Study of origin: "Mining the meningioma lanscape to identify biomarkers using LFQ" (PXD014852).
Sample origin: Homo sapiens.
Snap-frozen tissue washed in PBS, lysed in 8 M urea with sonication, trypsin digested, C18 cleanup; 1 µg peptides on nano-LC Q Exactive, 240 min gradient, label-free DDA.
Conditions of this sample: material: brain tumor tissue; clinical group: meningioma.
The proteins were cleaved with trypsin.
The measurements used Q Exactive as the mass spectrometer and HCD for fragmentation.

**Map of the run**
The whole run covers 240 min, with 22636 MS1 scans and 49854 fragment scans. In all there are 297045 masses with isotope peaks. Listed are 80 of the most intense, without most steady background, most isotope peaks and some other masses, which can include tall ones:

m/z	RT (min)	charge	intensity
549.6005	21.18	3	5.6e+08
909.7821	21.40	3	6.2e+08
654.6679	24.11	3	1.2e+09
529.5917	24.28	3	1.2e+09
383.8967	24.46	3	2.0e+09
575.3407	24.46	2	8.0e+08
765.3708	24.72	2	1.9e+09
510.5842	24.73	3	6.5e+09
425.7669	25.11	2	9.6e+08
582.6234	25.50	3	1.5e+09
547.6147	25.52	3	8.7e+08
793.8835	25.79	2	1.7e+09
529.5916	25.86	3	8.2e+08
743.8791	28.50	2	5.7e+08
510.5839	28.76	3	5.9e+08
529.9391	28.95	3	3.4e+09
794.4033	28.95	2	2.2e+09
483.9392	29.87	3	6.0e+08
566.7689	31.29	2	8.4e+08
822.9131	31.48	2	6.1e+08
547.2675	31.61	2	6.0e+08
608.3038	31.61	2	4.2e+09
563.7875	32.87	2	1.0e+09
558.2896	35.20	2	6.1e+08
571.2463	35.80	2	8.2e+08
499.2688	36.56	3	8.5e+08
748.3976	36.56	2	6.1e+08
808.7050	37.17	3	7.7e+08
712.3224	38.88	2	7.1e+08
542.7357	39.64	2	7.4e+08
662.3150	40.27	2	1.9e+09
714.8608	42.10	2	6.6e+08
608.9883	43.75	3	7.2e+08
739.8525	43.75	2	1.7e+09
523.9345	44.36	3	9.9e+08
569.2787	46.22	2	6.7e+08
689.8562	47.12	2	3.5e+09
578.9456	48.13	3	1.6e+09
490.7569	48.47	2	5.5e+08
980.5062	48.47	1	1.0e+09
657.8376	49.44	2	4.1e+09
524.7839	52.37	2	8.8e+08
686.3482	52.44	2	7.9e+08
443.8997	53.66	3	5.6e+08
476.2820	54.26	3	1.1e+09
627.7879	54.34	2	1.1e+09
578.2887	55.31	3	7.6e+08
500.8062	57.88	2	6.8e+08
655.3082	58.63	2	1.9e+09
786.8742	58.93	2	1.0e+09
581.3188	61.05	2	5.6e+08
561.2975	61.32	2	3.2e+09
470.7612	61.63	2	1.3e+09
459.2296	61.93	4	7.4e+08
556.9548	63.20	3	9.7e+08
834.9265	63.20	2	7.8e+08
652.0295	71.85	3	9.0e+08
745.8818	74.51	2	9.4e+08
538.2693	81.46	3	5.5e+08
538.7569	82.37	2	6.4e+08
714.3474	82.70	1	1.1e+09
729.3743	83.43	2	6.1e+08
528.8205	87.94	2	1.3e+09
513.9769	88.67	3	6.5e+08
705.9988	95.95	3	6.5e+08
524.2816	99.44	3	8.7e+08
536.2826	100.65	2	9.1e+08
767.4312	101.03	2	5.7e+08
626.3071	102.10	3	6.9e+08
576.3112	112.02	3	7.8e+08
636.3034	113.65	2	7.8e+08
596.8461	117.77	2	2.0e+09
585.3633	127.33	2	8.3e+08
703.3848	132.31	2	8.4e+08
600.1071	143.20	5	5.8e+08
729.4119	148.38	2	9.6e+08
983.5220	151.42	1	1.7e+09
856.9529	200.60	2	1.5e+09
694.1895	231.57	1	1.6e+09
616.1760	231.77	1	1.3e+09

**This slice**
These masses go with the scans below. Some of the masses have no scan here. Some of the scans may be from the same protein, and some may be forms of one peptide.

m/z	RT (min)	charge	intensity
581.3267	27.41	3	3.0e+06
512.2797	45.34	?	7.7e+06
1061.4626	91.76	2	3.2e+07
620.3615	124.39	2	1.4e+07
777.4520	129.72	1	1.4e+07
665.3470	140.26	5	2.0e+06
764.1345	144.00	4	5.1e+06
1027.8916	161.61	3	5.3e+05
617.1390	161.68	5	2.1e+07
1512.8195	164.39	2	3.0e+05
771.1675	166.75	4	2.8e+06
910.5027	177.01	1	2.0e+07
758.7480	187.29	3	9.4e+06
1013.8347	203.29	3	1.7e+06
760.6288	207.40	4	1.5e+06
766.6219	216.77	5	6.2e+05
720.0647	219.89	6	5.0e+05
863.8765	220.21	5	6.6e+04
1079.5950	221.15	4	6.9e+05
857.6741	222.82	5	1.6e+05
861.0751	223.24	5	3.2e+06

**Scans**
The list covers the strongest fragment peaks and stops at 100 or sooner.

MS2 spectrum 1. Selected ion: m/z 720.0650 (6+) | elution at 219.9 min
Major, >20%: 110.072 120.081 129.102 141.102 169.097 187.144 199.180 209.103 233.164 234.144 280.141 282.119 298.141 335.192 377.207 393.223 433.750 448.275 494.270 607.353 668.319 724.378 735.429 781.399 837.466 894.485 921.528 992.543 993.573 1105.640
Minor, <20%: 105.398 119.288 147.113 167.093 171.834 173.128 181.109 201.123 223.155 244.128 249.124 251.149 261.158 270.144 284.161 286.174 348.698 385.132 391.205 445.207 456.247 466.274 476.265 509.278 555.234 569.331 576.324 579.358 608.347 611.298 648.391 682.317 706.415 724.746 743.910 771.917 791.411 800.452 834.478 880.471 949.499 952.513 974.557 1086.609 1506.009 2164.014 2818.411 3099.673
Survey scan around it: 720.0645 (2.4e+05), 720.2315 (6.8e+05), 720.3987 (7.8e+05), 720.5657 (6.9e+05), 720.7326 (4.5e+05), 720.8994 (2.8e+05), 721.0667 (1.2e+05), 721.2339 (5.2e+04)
Peak annotations: 110.072 -> imm(H), 120.081 -> imm(F), 129.102 -> y_1-H2O, 141.102 -> PA-CO internal, 147.113 -> y_1, 169.097 -> PA internal, 173.128 -> LS-CO internal, 181.109 -> AH-CO internal, 201.123 -> LS internal, 209.103 -> AH internal, 223.155 -> HL-CO internal, 233.164 -> FL-CO internal, 234.144 -> y_2, 244.128 -> DK internal, 249.124 -> FT internal, 251.149 -> HL internal, 261.158 -> FL internal, 270.144 -> TPA internal, 280.141 -> AAH internal, 286.174 -> TLA internal, 298.141 -> PAE internal, 335.192 -> y_3, 391.205 -> b_6²⁺, 393.223 -> LAAH internal, 445.207 -> PAEF internal, 448.275 -> y_4, 648.391 -> y_6, 668.319 -> b_5, 735.429 -> y_7, 743.910 -> b_13²⁺, 781.399 -> b_6, 800.452 -> b_14²⁺, 834.478 -> y_8, 894.485 -> b_7, 921.528 -> y_9, 952.513 -> y_18²⁺, 974.557 -> y_10-H2O, 992.543 -> y_10, 1105.640 -> y_11
Suggested sequence: [+57.0215]-LLSHC[+57.0215]LLVTLAAHLPAEFTPAVHASLDKFLASVSTVLTSK, 25%; LLSH[+57.0215]C[+57.0215]LLVTLAAHLPAEFTPAVHASLDKFLASVSTVLTSK, 10%
From: Hemoglobin subunit alpha (HBA1, P69905) (or a close relative), if the peptide is right

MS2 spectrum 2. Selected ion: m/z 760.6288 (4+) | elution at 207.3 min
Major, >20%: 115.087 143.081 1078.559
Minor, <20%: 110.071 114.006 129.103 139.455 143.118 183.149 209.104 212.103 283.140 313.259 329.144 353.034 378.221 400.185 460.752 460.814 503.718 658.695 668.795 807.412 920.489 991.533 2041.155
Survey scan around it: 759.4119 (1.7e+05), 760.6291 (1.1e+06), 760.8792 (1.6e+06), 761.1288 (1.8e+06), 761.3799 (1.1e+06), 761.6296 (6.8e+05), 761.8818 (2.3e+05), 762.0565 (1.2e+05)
Peak annotations: 110.071 -> imm(H), 115.087 -> a_1, 129.103 -> y_1-H2O, 143.081 -> b_1, 209.104 -> AH internal, 212.103 -> PN internal, 283.140 -> PNA internal, 329.144 -> b_3, 400.185 -> b_4, 460.752 -> y_8²⁺, 807.412 -> y_7, 920.489 -> y_8, 991.533 -> y_9, 1078.559 -> y_10
Suggested sequence: [+43.0058]-VADALTNAVAHVDDMPNALSALSDLHAHK, 40%
From: Hemoglobin subunit alpha (HBA1, P69905) (or a close relative), if the peptide is right

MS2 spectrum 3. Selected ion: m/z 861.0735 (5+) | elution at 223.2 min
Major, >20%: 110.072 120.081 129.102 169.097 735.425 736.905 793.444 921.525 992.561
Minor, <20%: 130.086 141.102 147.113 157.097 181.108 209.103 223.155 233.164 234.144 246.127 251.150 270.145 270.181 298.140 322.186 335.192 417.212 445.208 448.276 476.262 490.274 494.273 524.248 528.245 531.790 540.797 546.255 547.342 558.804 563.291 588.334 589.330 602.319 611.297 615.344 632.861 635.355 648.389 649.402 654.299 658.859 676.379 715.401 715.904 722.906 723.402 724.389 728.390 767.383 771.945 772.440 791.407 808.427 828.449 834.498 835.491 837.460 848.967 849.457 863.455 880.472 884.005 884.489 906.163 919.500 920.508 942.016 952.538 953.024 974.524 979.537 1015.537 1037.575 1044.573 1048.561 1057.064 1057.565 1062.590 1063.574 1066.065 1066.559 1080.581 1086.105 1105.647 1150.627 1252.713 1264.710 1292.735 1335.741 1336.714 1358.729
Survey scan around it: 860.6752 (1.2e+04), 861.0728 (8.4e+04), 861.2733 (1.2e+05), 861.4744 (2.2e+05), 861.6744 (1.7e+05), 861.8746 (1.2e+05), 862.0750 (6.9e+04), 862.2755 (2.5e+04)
Peak annotations: 110.072 -> imm(H), 120.081 -> imm(F), 129.102 -> a_1, 130.086 -> y_1-NH3, 141.102 -> PA-CO internal, 147.113 -> y_1, 157.097 -> b_1, 169.097 -> PA internal, 181.108 -> AH-CO internal, 209.103 -> AH internal, 223.155 -> HL-CO internal, 234.144 -> y_2, 251.150 -> HL internal, 270.145 -> TPA internal, 270.181 -> b_2, 298.140 -> PAE internal, 322.186 -> AHL internal, 335.192 -> y_3, 417.212 -> FTPA internal, 445.208 -> PAEF internal, 448.276 -> y_4, 476.262 -> b_4-H2O, 490.274 -> b_8²⁺, 494.273 -> b_4, 531.790 -> b_9-H2O²⁺, 540.797 -> b_9²⁺, 546.255 -> PAEFT internal, 547.342 -> y_5, 563.291 -> PAVHAS internal, 588.334 -> b_10-H2O²⁺, 632.861 -> b_11²⁺, 635.355 -> y_18³⁺, 648.389 -> y_6, 654.299 -> b_5, 735.425 -> y_7, 736.905 -> b_13²⁺, 767.383 -> b_6, 793.444 -> b_14²⁺, 834.498 -> y_8, 880.472 -> b_7, 884.005 -> y_17²⁺, 906.163 -> y_26³⁺, 921.525 -> y_9, 942.016 -> b_17²⁺, 952.538 -> y_18²⁺, 974.524 -> b_27³⁺, 979.537 -> b_8, 992.561 -> y_10, 1015.537 -> b_18²⁺, 1037.575 -> y_20²⁺, 1057.064 -> b_19-H2O²⁺, 1057.565 -> b_19-H2O²⁺ M+1, 1062.590 -> b_9-H2O, 1066.065 -> b_19²⁺, 1066.559 -> b_19²⁺ M+1, 1080.581 -> b_9, 1086.105 -> y_21²⁺, 1105.647 -> y_11, 1252.713 -> y_12, 1264.710 -> b_11, 1335.741 -> b_12, 1358.729 -> y_26²⁺
Suggested sequence: [+43.0058]-LLSHC[+57.0215]LLVTLAAHLPAEFTPAVHASLDKFLASVSTVLTSK, 85%
From: Hemoglobin subunit alpha (HBA1, P69905) (or a close relative)

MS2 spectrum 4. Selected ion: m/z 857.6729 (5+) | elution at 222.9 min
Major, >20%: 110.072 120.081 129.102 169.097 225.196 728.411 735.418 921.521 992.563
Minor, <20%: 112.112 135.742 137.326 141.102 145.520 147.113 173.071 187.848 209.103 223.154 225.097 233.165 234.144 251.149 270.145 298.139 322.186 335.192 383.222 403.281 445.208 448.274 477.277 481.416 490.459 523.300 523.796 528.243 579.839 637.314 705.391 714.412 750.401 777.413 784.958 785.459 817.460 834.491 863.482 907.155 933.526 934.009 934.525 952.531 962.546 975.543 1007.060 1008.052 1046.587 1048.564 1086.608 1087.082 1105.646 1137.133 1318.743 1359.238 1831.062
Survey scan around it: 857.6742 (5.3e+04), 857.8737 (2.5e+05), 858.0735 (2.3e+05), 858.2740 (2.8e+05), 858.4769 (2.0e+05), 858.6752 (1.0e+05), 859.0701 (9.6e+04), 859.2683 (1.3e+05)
Against scan 3, this peptide measures about 17.00 Da lighter. The peaks in common include that scan's y_3, y_4, y_7, y_8, y_9, y_10, y_11 and y_18²⁺. Moved by the same mass, divided by the ion's charge: that scan's b_4 to 477.277, b_7 to 863.482, b_8 to 962.546, b_12 to 1318.743, b_13²⁺ to 728.411.
Peak annotations: 110.072 -> imm(H), 112.112 -> a_1, 120.081 -> imm(F), 129.102 -> y_1-H2O, 141.102 -> PA-CO internal, 147.113 -> y_1, 169.097 -> PA internal, 209.103 -> AH internal, 223.154 -> HL-CO internal, 225.097 -> SH internal, 225.196 -> a_2, 234.144 -> y_2, 251.149 -> HL internal, 270.145 -> TPA internal, 298.139 -> PAE internal, 322.186 -> AHL internal, 335.192 -> y_3, 445.208 -> PAEF internal, 448.274 -> y_4, 477.277 -> b_4, 523.300 -> b_9-H2O²⁺, 579.839 -> b_10-H2O²⁺, 637.314 -> b_5, 705.391 -> b_19³⁺, 728.411 -> b_13²⁺, 735.418 -> y_7, 750.401 -> b_6, 784.958 -> b_14²⁺, 785.459 -> b_14²⁺ M+1, 817.460 -> y_8-NH3, 834.491 -> y_8, 863.482 -> b_7, 921.521 -> y_9, 933.526 -> b_17²⁺, 952.531 -> y_18²⁺, 962.546 -> b_8, 975.543 -> y_10-NH3, 992.563 -> y_10, 1007.060 -> b_18²⁺, 1048.564 -> b_19-H2O²⁺, 1105.646 -> y_11, 1318.743 -> b_12
Suggested sequence: [+26.0157]-LLSHC[+57.0215]LLVTLAAHLPAEFTPAVHASLDKFLASVSTVLTSK, 80%
From: Hemoglobin subunit alpha (HBA1, P69905) (or a close relative), if the peptide is right

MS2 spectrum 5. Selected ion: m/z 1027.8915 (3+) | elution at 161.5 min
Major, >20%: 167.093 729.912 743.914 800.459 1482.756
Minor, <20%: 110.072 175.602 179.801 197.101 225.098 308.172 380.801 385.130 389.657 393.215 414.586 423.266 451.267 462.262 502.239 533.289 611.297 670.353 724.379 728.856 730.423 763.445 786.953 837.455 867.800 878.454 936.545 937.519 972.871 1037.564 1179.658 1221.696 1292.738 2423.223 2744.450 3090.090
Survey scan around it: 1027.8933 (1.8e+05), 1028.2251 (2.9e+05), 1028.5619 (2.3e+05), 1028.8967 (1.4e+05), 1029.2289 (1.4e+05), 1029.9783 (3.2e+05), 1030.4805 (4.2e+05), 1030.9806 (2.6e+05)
Peak annotations: 110.072 -> imm(H), 225.098 -> SH internal, 308.172 -> H[+57.0215]L internal, 385.130 -> SHC[+57.0215] internal, 451.267 -> b_4, 462.262 -> y_4, 533.289 -> y_5, 611.297 -> b_5, 670.353 -> y_6, 724.379 -> b_6, 743.914 -> b_13²⁺, 800.459 -> b_14²⁺, 837.455 -> b_7, 936.545 -> b_8, 937.519 -> y_9, 1037.564 -> b_9, 1179.658 -> y_22²⁺, 1221.696 -> b_11, 1292.738 -> b_12, 1482.756 -> y_14
Suggested sequence: LLSHC[+57.0215]LLVTLAAH[+57.0215]LPAEFTPAVHASLDK, 90%
From: Hemoglobin subunit alpha (HBA1, P69905) (or a close relative)

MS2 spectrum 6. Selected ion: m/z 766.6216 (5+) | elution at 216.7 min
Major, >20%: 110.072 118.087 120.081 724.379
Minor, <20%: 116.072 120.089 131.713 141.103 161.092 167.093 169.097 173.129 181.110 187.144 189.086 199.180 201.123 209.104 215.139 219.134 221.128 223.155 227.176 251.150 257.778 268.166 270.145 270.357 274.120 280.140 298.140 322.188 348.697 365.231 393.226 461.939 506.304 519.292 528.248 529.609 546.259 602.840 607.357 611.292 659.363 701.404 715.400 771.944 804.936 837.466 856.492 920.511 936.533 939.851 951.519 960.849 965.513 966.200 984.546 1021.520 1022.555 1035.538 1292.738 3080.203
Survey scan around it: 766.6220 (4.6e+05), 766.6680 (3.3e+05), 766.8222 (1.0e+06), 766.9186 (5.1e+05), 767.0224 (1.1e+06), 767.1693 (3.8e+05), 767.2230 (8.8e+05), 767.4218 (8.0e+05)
Relative to scan 5, the neutral mass is about 747.42 Da heavier. Recurring here: that scan's b_5, b_6, b_7, b_8 and b_12.
Peak annotations: 110.072 -> imm(H), 118.087 -> y_1, 120.081 -> imm(F), 141.103 -> PA-CO internal, 161.092 -> ST-CO internal, 169.097 -> PA internal, 181.110 -> AH-CO internal, 187.144 -> TL-CO internal, 189.086 -> ST internal, 199.180 -> a_2, 201.123 -> y_2-H2O, 209.104 -> AH internal, 215.139 -> TL internal, 219.134 -> y_2, 223.155 -> HL-CO internal, 227.176 -> b_2, 251.150 -> HL internal, 268.166 -> PAV internal, 270.145 -> TPA internal, 274.120 -> C[+57.0215]L internal, 280.140 -> AAH internal, 298.140 -> PAE internal, 322.188 -> AHL internal, 393.226 -> LAAH internal, 519.292 -> b_9²⁺, 546.259 -> PAEFT internal, 611.292 -> b_5, 715.400 -> b_13²⁺, 724.379 -> b_6, 771.944 -> b_14²⁺, 837.466 -> b_7, 920.511 -> b_17²⁺, 936.533 -> b_8, 1292.738 -> b_12
Suggested sequence: LLSHC[+57.0215]LLVTLAAHLPAEFTPAVHASLDKFLASVSTV, 90%
From: Hemoglobin subunit alpha (HBA1, P69905) (or a close relative)

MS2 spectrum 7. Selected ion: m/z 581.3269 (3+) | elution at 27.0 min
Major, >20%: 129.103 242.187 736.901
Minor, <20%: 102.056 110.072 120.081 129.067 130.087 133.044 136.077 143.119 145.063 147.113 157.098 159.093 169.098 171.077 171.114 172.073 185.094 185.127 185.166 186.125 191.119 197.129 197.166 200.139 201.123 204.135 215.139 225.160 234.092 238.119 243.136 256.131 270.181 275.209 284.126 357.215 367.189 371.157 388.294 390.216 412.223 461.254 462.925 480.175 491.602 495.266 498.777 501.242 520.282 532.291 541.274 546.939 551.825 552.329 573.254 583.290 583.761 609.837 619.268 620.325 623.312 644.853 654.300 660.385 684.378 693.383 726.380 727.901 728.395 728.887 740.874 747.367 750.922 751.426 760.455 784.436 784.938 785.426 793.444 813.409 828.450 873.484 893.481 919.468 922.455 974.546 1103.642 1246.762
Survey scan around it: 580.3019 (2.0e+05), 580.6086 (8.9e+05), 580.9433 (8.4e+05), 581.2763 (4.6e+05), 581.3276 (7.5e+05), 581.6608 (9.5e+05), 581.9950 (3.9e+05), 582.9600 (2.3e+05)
Peak annotations: 129.103 -> a_1, 130.087 -> y_1-NH3, 147.113 -> y_1, 157.098 -> b_1, 159.093 -> imm(W), 169.098 -> PA internal, 185.094 -> SP internal, 186.125 -> y_2-H2O, 200.139 -> KA internal, 201.123 -> LS internal, 204.135 -> y_2, 238.119 -> SPA-H2O internal, 242.187 -> a_2, 256.131 -> SPA internal, 270.181 -> b_2, 284.126 -> PAD internal, 357.215 -> b_3, 371.157 -> SPAD internal, 390.216 -> y_3, 412.223 -> PADK internal, 461.254 -> y_4, 491.602 -> y_14³⁺, 532.291 -> y_5, 551.825 -> y_10²⁺, 552.329 -> y_10²⁺ M+1, 644.853 -> y_12²⁺, 660.385 -> y_6, 684.378 -> y_13-H2O²⁺, 693.383 -> y_13²⁺, 727.901 -> y_14-H2O²⁺, 728.395 -> y_14-NH3²⁺, 736.901 -> y_14²⁺, 784.436 -> y_15-H2O²⁺, 784.938 -> y_15-NH3²⁺, 793.444 -> y_15²⁺, 974.546 -> y_9
Suggested sequence: [+57.0215]-VLSPADKTNVKAAWGK, 90%
From: Hemoglobin subunit alpha (HBA1, P69905) (or a close relative)

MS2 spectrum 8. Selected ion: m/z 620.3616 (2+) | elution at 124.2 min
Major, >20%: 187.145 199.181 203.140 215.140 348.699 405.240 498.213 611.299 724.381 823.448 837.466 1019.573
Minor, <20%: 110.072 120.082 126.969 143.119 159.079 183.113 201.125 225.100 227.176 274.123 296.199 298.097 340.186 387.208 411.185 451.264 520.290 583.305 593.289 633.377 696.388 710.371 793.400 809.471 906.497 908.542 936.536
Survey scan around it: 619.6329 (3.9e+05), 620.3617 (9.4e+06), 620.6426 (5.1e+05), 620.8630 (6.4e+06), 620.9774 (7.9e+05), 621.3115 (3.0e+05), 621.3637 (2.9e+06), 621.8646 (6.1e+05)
Compared with scan 5, this peptide measures about 1841.94 Da lighter. Shared peaks include that scan's b_4, b_5, b_6, b_7 and b_8.
Peak annotations: 110.072 -> imm(H), 183.113 -> LS-H2O internal, 187.145 -> TL-CO internal, 199.181 -> a_2, 201.125 -> LS internal, 203.140 -> y_2, 215.140 -> TL internal, 225.100 -> SH internal, 227.176 -> b_2, 274.123 -> C[+57.0215]L internal, 296.199 -> b_3-H2O, 298.097 -> HC[+57.0215] internal, 387.208 -> C[+57.0215]LL internal, 411.185 -> HC[+57.0215]L internal, 451.264 -> b_4, 498.213 -> LSHC[+57.0215] internal, 583.305 -> a_5, 593.289 -> b_5-H2O, 611.299 -> b_5, 696.388 -> a_6, 724.381 -> b_6, 809.471 -> a_7, 837.466 -> b_7, 908.542 -> a_8, 936.536 -> b_8, 1019.573 -> b_9-H2O
Suggested sequence: LLSHC[+57.0215]LLVTLA, 99%
From: Hemoglobin subunit alpha (HBA1, P69905) (or a close relative)

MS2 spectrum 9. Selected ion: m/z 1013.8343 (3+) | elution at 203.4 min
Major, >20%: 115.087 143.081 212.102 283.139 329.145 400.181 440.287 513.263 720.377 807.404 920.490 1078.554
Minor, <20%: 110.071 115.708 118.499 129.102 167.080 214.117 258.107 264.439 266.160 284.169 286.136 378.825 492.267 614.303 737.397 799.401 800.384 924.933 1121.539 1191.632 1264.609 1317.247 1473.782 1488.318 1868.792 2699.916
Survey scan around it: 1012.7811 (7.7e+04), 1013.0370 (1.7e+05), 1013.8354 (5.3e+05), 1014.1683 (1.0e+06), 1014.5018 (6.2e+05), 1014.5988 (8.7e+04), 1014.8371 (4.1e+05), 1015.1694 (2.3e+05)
Peak annotations: 110.071 -> imm(H), 115.087 -> a_1, 129.102 -> y_1-H2O, 143.081 -> b_1, 212.102 -> PN internal, 214.117 -> b_2, 258.107 -> ADA internal, 266.160 -> y_2-H2O, 283.139 -> PNA internal, 284.169 -> y_2, 329.145 -> b_3, 400.181 -> b_4, 492.267 -> y_4, 513.263 -> b_5, 614.303 -> b_6, 720.377 -> y_6, 737.397 -> y_14²⁺, 799.401 -> b_8, 807.404 -> y_7, 920.490 -> y_8, 924.933 -> b_18²⁺, 1078.554 -> y_10, 1191.632 -> y_11, 1473.782 -> y_14
Suggested sequence: [+43.0058]-VADALTNAVAHVDDMPNALSALSDLHAHK, 90%
From: Hemoglobin subunit alpha (HBA1, P69905) (or a close relative)

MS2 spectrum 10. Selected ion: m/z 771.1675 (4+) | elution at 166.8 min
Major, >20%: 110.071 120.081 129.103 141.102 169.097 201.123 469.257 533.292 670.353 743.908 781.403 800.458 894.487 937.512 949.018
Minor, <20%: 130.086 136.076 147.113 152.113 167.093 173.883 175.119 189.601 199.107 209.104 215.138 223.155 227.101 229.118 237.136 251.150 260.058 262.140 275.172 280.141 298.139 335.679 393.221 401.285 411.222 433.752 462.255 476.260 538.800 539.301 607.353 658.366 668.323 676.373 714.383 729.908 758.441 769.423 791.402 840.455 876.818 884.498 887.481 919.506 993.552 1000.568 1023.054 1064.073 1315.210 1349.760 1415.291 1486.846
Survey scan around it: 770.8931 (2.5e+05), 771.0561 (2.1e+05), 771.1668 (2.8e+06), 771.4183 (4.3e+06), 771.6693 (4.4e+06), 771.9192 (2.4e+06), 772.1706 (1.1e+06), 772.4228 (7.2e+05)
Peak annotations: 110.071 -> imm(H), 120.081 -> imm(F), 129.103 -> y_1-H2O, 130.086 -> y_1-NH3, 141.102 -> PA-CO internal, 147.113 -> y_1, 169.097 -> PA internal, 199.107 -> TP internal, 201.123 -> LS internal, 209.104 -> AH internal, 215.138 -> TL internal, 223.155 -> HL-CO internal, 229.118 -> LD internal, 237.136 -> VH internal, 251.150 -> HL internal, 262.140 -> y_2, 280.141 -> AAH internal, 298.139 -> PAE internal, 335.679 -> y_6²⁺, 411.222 -> LPAE internal, 462.255 -> y_4, 469.257 -> y_9²⁺, 476.260 -> PAVHA internal, 533.292 -> y_5, 538.800 -> b_9-H2O²⁺, 539.301 -> b_9-H2O²⁺ M+1, 668.323 -> b_5, 670.353 -> y_6, 743.908 -> b_13²⁺, 769.423 -> y_7, 781.403 -> b_6, 800.458 -> b_14²⁺, 840.455 -> y_8, 884.498 -> b_16²⁺, 894.487 -> b_7, 919.506 -> y_9-H2O, 937.512 -> y_9, 949.018 -> b_17²⁺, 993.552 -> b_8, 1064.073 -> b_19-H2O²⁺, 1349.760 -> b_12
Suggested sequence: LLSH[+57.0215]C[+57.0215]LLVTLAAHLPAEFTPAVHASLDK, 35%; [+57.0215]-LLSHC[+57.0215]LLVTLAAHLPAEFTPAVHASLDK, 30%
From: Hemoglobin subunit alpha (HBA1, P69905) (or a close relative), if the peptide is right

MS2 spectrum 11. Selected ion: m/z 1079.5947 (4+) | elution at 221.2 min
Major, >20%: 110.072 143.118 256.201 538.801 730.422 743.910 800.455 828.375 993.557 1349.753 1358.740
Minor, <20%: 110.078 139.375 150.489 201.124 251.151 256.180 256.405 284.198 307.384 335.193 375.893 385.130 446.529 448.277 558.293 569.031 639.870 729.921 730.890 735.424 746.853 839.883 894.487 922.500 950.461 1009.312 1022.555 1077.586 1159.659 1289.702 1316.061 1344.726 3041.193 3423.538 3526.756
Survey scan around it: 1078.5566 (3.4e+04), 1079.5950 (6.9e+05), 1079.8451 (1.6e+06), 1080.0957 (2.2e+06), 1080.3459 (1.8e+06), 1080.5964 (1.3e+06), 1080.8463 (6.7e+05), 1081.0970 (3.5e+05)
Peak annotations: 110.072 -> imm(H), 143.118 -> a_1, 201.124 -> LS internal, 251.151 -> HL internal, 256.201 -> a_2, 284.198 -> b_2, 335.193 -> y_3, 385.130 -> SHC[+57.0215] internal, 448.277 -> y_4, 538.801 -> b_9-H2O²⁺, 639.870 -> b_11²⁺, 735.424 -> y_7, 743.910 -> b_13²⁺, 800.455 -> b_14²⁺, 894.487 -> b_7, 993.557 -> b_8, 1022.555 -> b_18²⁺, 1077.586 -> y_21-NH3²⁺, 1344.726 -> y_38³⁺, 1349.753 -> b_12, 1358.740 -> y_26²⁺
Suggested sequence: [+57.0215]-LLSHC[+57.0215]LLVTLAAHLPAEFTPAVHASLDKFLASVSTVLTSK, 20%; LLSH[+57.0215]C[+57.0215]LLVTLAAHLPAEFTPAVHASLDKFLASVSTVLTSK, 10%
From: Hemoglobin subunit alpha (HBA1, P69905) (or a close relative), if the peptide is right

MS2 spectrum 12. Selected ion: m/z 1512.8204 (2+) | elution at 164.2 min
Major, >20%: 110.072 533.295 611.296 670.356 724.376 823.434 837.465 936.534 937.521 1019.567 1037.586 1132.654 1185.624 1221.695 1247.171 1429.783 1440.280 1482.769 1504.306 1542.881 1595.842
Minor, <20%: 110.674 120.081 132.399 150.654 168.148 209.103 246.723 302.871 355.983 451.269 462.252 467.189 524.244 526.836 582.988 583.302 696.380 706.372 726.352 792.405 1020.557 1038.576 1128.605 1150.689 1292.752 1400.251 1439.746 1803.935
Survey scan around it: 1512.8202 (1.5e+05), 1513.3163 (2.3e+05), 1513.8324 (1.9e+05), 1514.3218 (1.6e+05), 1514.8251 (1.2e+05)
Compared with scan 5, this peptide measures about 57.03 Da lighter. The peaks in common include that scan's b_9, b_11, b_12, y_4, y_5, y_6, y_9 and y_14.
Peak annotations: 110.072 -> imm(H), 120.081 -> imm(F), 209.103 -> AH internal, 451.269 -> b_4, 462.252 -> y_4, 533.295 -> y_5, 583.302 -> a_5, 611.296 -> b_5, 670.356 -> y_6, 706.372 -> b_6-H2O, 724.376 -> b_6, 823.434 -> y_8-NH3, 837.465 -> b_7, 936.534 -> b_8, 937.521 -> y_9, 1019.567 -> b_9-H2O, 1020.557 -> y_10-H2O, 1037.586 -> b_9, 1038.576 -> y_10, 1128.605 -> b_21²⁺, 1132.654 -> b_10-H2O, 1185.624 -> y_11, 1221.695 -> b_11, 1292.752 -> b_12, 1429.783 -> b_13, 1439.746 -> b_27²⁺, 1482.769 -> y_14, 1504.306 -> precursor-NH3²⁺, 1542.881 -> b_14, 1595.842 -> y_15, 1803.935 -> y_17
Suggested sequence: LLSHC[+57.0215]LLVTLAAHLPAEFTPAVHASLDK, 99%
From: Hemoglobin subunit alpha (HBA1, P69905) (or a close relative)

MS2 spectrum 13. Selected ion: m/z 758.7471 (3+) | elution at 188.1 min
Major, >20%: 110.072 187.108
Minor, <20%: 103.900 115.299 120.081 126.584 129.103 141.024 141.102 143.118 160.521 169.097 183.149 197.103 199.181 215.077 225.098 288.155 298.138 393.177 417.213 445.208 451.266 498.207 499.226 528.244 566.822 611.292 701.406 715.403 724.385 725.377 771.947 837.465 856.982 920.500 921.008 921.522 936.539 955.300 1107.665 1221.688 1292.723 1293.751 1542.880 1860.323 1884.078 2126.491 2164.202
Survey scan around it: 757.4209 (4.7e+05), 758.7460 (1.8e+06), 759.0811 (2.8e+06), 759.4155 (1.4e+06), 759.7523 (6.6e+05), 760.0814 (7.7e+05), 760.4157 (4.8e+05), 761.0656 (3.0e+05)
Compared with scan 12, the neutral mass is about 750.41 Da lighter. The peaks in common include scan 12's b_4, b_5, b_6, b_7, b_8, b_11 and b_14. Shifted by that mass: that scan's y_9 to 187.108 (y_2 here).
Peak annotations: 110.072 -> imm(H), 120.081 -> imm(F), 169.097 -> y_2-H2O, 187.108 -> y_2, 197.103 -> SH-CO internal, 199.181 -> a_2, 225.098 -> SH internal, 288.155 -> y_3, 298.138 -> PAE internal, 417.213 -> y_4-H2O, 445.208 -> PAEF internal, 451.266 -> b_4, 566.822 -> b_10-H2O²⁺, 611.292 -> b_5, 715.403 -> b_13²⁺, 724.385 -> b_6, 771.947 -> b_14²⁺, 837.465 -> b_7, 920.500 -> b_17²⁺, 936.539 -> b_8, 1221.688 -> b_11, 1292.723 -> b_12, 1542.880 -> b_14
Suggested sequence: LLSHC[+57.0215]LLVTLAAHLPAEFTPA, 99%
From: Hemoglobin subunit alpha (HBA1, P69905) (or a close relative)

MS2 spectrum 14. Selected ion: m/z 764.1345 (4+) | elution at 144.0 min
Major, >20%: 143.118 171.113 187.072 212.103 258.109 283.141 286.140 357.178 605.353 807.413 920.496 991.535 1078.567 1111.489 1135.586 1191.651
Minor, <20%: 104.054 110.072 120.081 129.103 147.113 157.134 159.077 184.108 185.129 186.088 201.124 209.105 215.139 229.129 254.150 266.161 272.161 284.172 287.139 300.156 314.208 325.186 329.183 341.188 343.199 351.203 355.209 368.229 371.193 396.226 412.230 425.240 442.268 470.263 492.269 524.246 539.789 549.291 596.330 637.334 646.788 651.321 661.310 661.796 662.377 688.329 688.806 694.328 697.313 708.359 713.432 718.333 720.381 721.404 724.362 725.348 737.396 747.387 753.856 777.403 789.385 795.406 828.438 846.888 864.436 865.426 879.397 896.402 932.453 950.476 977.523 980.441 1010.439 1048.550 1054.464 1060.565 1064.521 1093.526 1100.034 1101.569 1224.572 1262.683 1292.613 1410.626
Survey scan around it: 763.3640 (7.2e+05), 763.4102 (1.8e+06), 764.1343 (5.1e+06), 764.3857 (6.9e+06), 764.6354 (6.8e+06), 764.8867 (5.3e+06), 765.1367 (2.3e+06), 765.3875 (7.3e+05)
Relative to scan 9, the neutral mass is about 14.03 Da heavier. The peaks in common include scan 9's y_2, y_4, y_6, y_7, y_8, y_10, y_11 and y_14²⁺.
Peak annotations: 104.054 -> imm(M), 110.072 -> imm(H), 129.103 -> y_1-H2O, 143.118 -> a_2, 147.113 -> y_1, 157.134 -> AL-CO internal, 159.077 -> SA internal, 171.113 -> b_2, 184.108 -> PN-CO internal, 185.129 -> AL internal, 186.088 -> NA internal, 187.072 -> AD internal, 201.124 -> LS internal, 209.105 -> HA internal, 212.103 -> PN internal, 215.139 -> LT internal, 254.150 -> ALS-H2O internal, 258.109 -> ADA internal, 266.161 -> y_2-H2O, 272.161 -> ALS internal, 283.141 -> PNA internal, 284.172 -> y_2, 286.140 -> b_3, 300.156 -> DAL internal, 329.183 -> a_4, 343.199 -> ALSA internal, 355.209 -> y_3, 357.178 -> b_4, 371.193 -> ADAL internal, 396.226 -> PNAL internal, 442.268 -> a_5, 470.263 -> b_5, 492.269 -> y_4, 539.789 -> y_10²⁺, 596.330 -> y_11²⁺, 605.353 -> y_5, 720.381 -> y_6, 725.348 -> b_14²⁺, 737.396 -> y_14²⁺, 807.413 -> y_7, 920.496 -> y_8, 991.535 -> y_9, 1060.565 -> y_10-H2O, 1064.521 -> y_19²⁺, 1078.567 -> y_10, 1100.034 -> y_20²⁺, 1191.651 -> y_11, 1262.683 -> y_12
Suggested sequence: VADALTNAVAH[+57.0215]VDDMPNALSALSDLHAHK, 55%; VADALTNAVAHVD[+57.0215]DMPNALSALSDLHAHK, 5%; VADALTNAVAHVDD[+57.0215]MPNALSALSDLHAHK, 5%
From: Hemoglobin subunit alpha (HBA1, P69905) (or a close relative), if the peptide is right

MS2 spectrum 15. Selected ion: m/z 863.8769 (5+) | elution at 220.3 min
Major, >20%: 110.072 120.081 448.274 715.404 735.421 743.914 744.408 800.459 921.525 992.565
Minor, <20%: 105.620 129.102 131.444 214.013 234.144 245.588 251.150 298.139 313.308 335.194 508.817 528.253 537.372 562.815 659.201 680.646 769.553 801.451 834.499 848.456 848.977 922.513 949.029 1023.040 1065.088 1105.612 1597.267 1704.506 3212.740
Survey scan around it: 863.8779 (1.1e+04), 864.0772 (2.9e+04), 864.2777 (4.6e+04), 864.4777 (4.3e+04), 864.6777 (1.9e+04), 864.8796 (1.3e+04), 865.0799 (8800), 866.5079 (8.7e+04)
Peak annotations: 110.072 -> imm(H), 120.081 -> imm(F), 129.102 -> y_1-H2O, 234.144 -> y_2, 251.150 -> HL internal, 298.139 -> PAE internal, 335.194 -> y_3, 448.274 -> y_4, 735.421 -> y_7, 743.914 -> b_13²⁺, 800.459 -> b_14²⁺, 834.499 -> y_8, 848.977 -> b_15²⁺, 921.525 -> y_9, 949.029 -> b_17²⁺, 992.565 -> y_10
Suggested sequence: LLSH[+57.0215]C[+57.0215]LLVTLAAHLPAEFTPAVHASLDKFLASVSTVLTSK, 15%; LLSHC[+57.0215]LLVTLAAH[+57.0215]LPAEFTPAVHASLDKFLASVSTVLTSK, 10%
From: Hemoglobin subunit alpha (HBA1, P69905) (or a close relative), if the peptide is right

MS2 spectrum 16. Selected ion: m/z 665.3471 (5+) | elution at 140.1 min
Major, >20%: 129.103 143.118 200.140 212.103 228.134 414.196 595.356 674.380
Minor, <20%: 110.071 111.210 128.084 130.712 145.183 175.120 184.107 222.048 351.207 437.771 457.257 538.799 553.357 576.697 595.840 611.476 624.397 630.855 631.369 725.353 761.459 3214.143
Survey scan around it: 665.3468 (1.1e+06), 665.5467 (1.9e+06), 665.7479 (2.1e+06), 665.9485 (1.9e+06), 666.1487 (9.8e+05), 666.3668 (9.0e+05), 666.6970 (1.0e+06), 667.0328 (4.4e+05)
Peak annotations: 110.071 -> imm(H), 129.103 -> a_1, 175.120 -> y_1, 184.107 -> PN-CO internal, 200.140 -> a_2, 212.103 -> PN internal, 228.134 -> b_2, 414.196 -> b_4, 437.771 -> y_7²⁺, 538.799 -> y_9²⁺, 553.357 -> y_4, 624.397 -> y_5, 630.855 -> y_11²⁺, 674.380 -> y_12²⁺, 725.353 -> b_14²⁺, 761.459 -> y_6
Suggested sequence: [+57.0215]-VADALTNAVAHVDDMPNALSALSDLHAHKLR, 40%
From: Hemoglobin subunit alpha (HBA1, P69905) (or a close relative), if the peptide is right

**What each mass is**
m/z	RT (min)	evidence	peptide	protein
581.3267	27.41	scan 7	[+57.0215]-VLSPADKTNVKAAWGK	HBA1 (or a close relative)
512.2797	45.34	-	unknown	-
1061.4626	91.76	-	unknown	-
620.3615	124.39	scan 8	LLSHC[+57.0215]LLVTLA	HBA1 (or a close relative)
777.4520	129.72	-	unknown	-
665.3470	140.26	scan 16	[+57.0215]-VADALTNAVAHVDDMPNALSALSDLHAHKLR (only a guess)	HBA1 (or a close relative), if the peptide is right
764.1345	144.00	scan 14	VADALTNAVAH[+57.0215]VDDMPNALSALSDLHAHK (uncertain)	HBA1 (or a close relative), if the peptide is right
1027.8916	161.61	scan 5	LLSHC[+57.0215]LLVTLAAH[+57.0215]LPAEFTPAVHASLDK	HBA1 (or a close relative)
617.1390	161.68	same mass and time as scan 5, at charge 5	LLSHC[+57.0215]LLVTLAAH[+57.0215]LPAEFTPAVHASLDK	HBA1 (or a close relative)
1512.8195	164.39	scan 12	LLSHC[+57.0215]LLVTLAAHLPAEFTPAVHASLDK	HBA1 (or a close relative)
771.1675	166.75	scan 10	LLSH[+57.0215]C[+57.0215]LLVTLAAHLPAEFTPAVHASLDK (only a guess)	HBA1 (or a close relative), if the peptide is right
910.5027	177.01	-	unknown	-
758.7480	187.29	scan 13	LLSHC[+57.0215]LLVTLAAHLPAEFTPA	HBA1 (or a close relative)
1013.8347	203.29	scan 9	[+43.0058]-VADALTNAVAHVDDMPNALSALSDLHAHK	HBA1 (or a close relative)
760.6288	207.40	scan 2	[+43.0058]-VADALTNAVAHVDDMPNALSALSDLHAHK (only a guess)	HBA1 (or a close relative), if the peptide is right
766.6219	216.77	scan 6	LLSHC[+57.0215]LLVTLAAHLPAEFTPAVHASLDKFLASVSTV	HBA1 (or a close relative)
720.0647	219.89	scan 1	[+57.0215]-LLSHC[+57.0215]LLVTLAAHLPAEFTPAVHASLDKFLASVSTVLTSK (only a guess)	HBA1 (or a close relative), if the peptide is right
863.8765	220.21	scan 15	LLSH[+57.0215]C[+57.0215]LLVTLAAHLPAEFTPAVHASLDKFLASVSTVLTSK (only a guess)	HBA1 (or a close relative), if the peptide is right
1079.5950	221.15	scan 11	[+57.0215]-LLSHC[+57.0215]LLVTLAAHLPAEFTPAVHASLDKFLASVSTVLTSK (only a guess)	HBA1 (or a close relative), if the peptide is right
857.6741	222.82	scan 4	[+26.0157]-LLSHC[+57.0215]LLVTLAAHLPAEFTPAVHASLDKFLASVSTVLTSK (uncertain)	HBA1 (or a close relative), if the peptide is right
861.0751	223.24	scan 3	[+43.0058]-LLSHC[+57.0215]LLVTLAAHLPAEFTPAVHASLDKFLASVSTVLTSK	HBA1 (or a close relative)

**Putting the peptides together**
- Scans 3, 5, 6, 7, 8, 9, 12 and 13: 7 peptides of Hemoglobin subunit alpha (HBA1, P69905). These scans cover residues 2-17, 63-91 and 101-140 of its 142 residues. 1 of the peptides could also come from a close relative. Scans 1, 2, 4, 10, 11, 14, 15 and 16 may belong here too.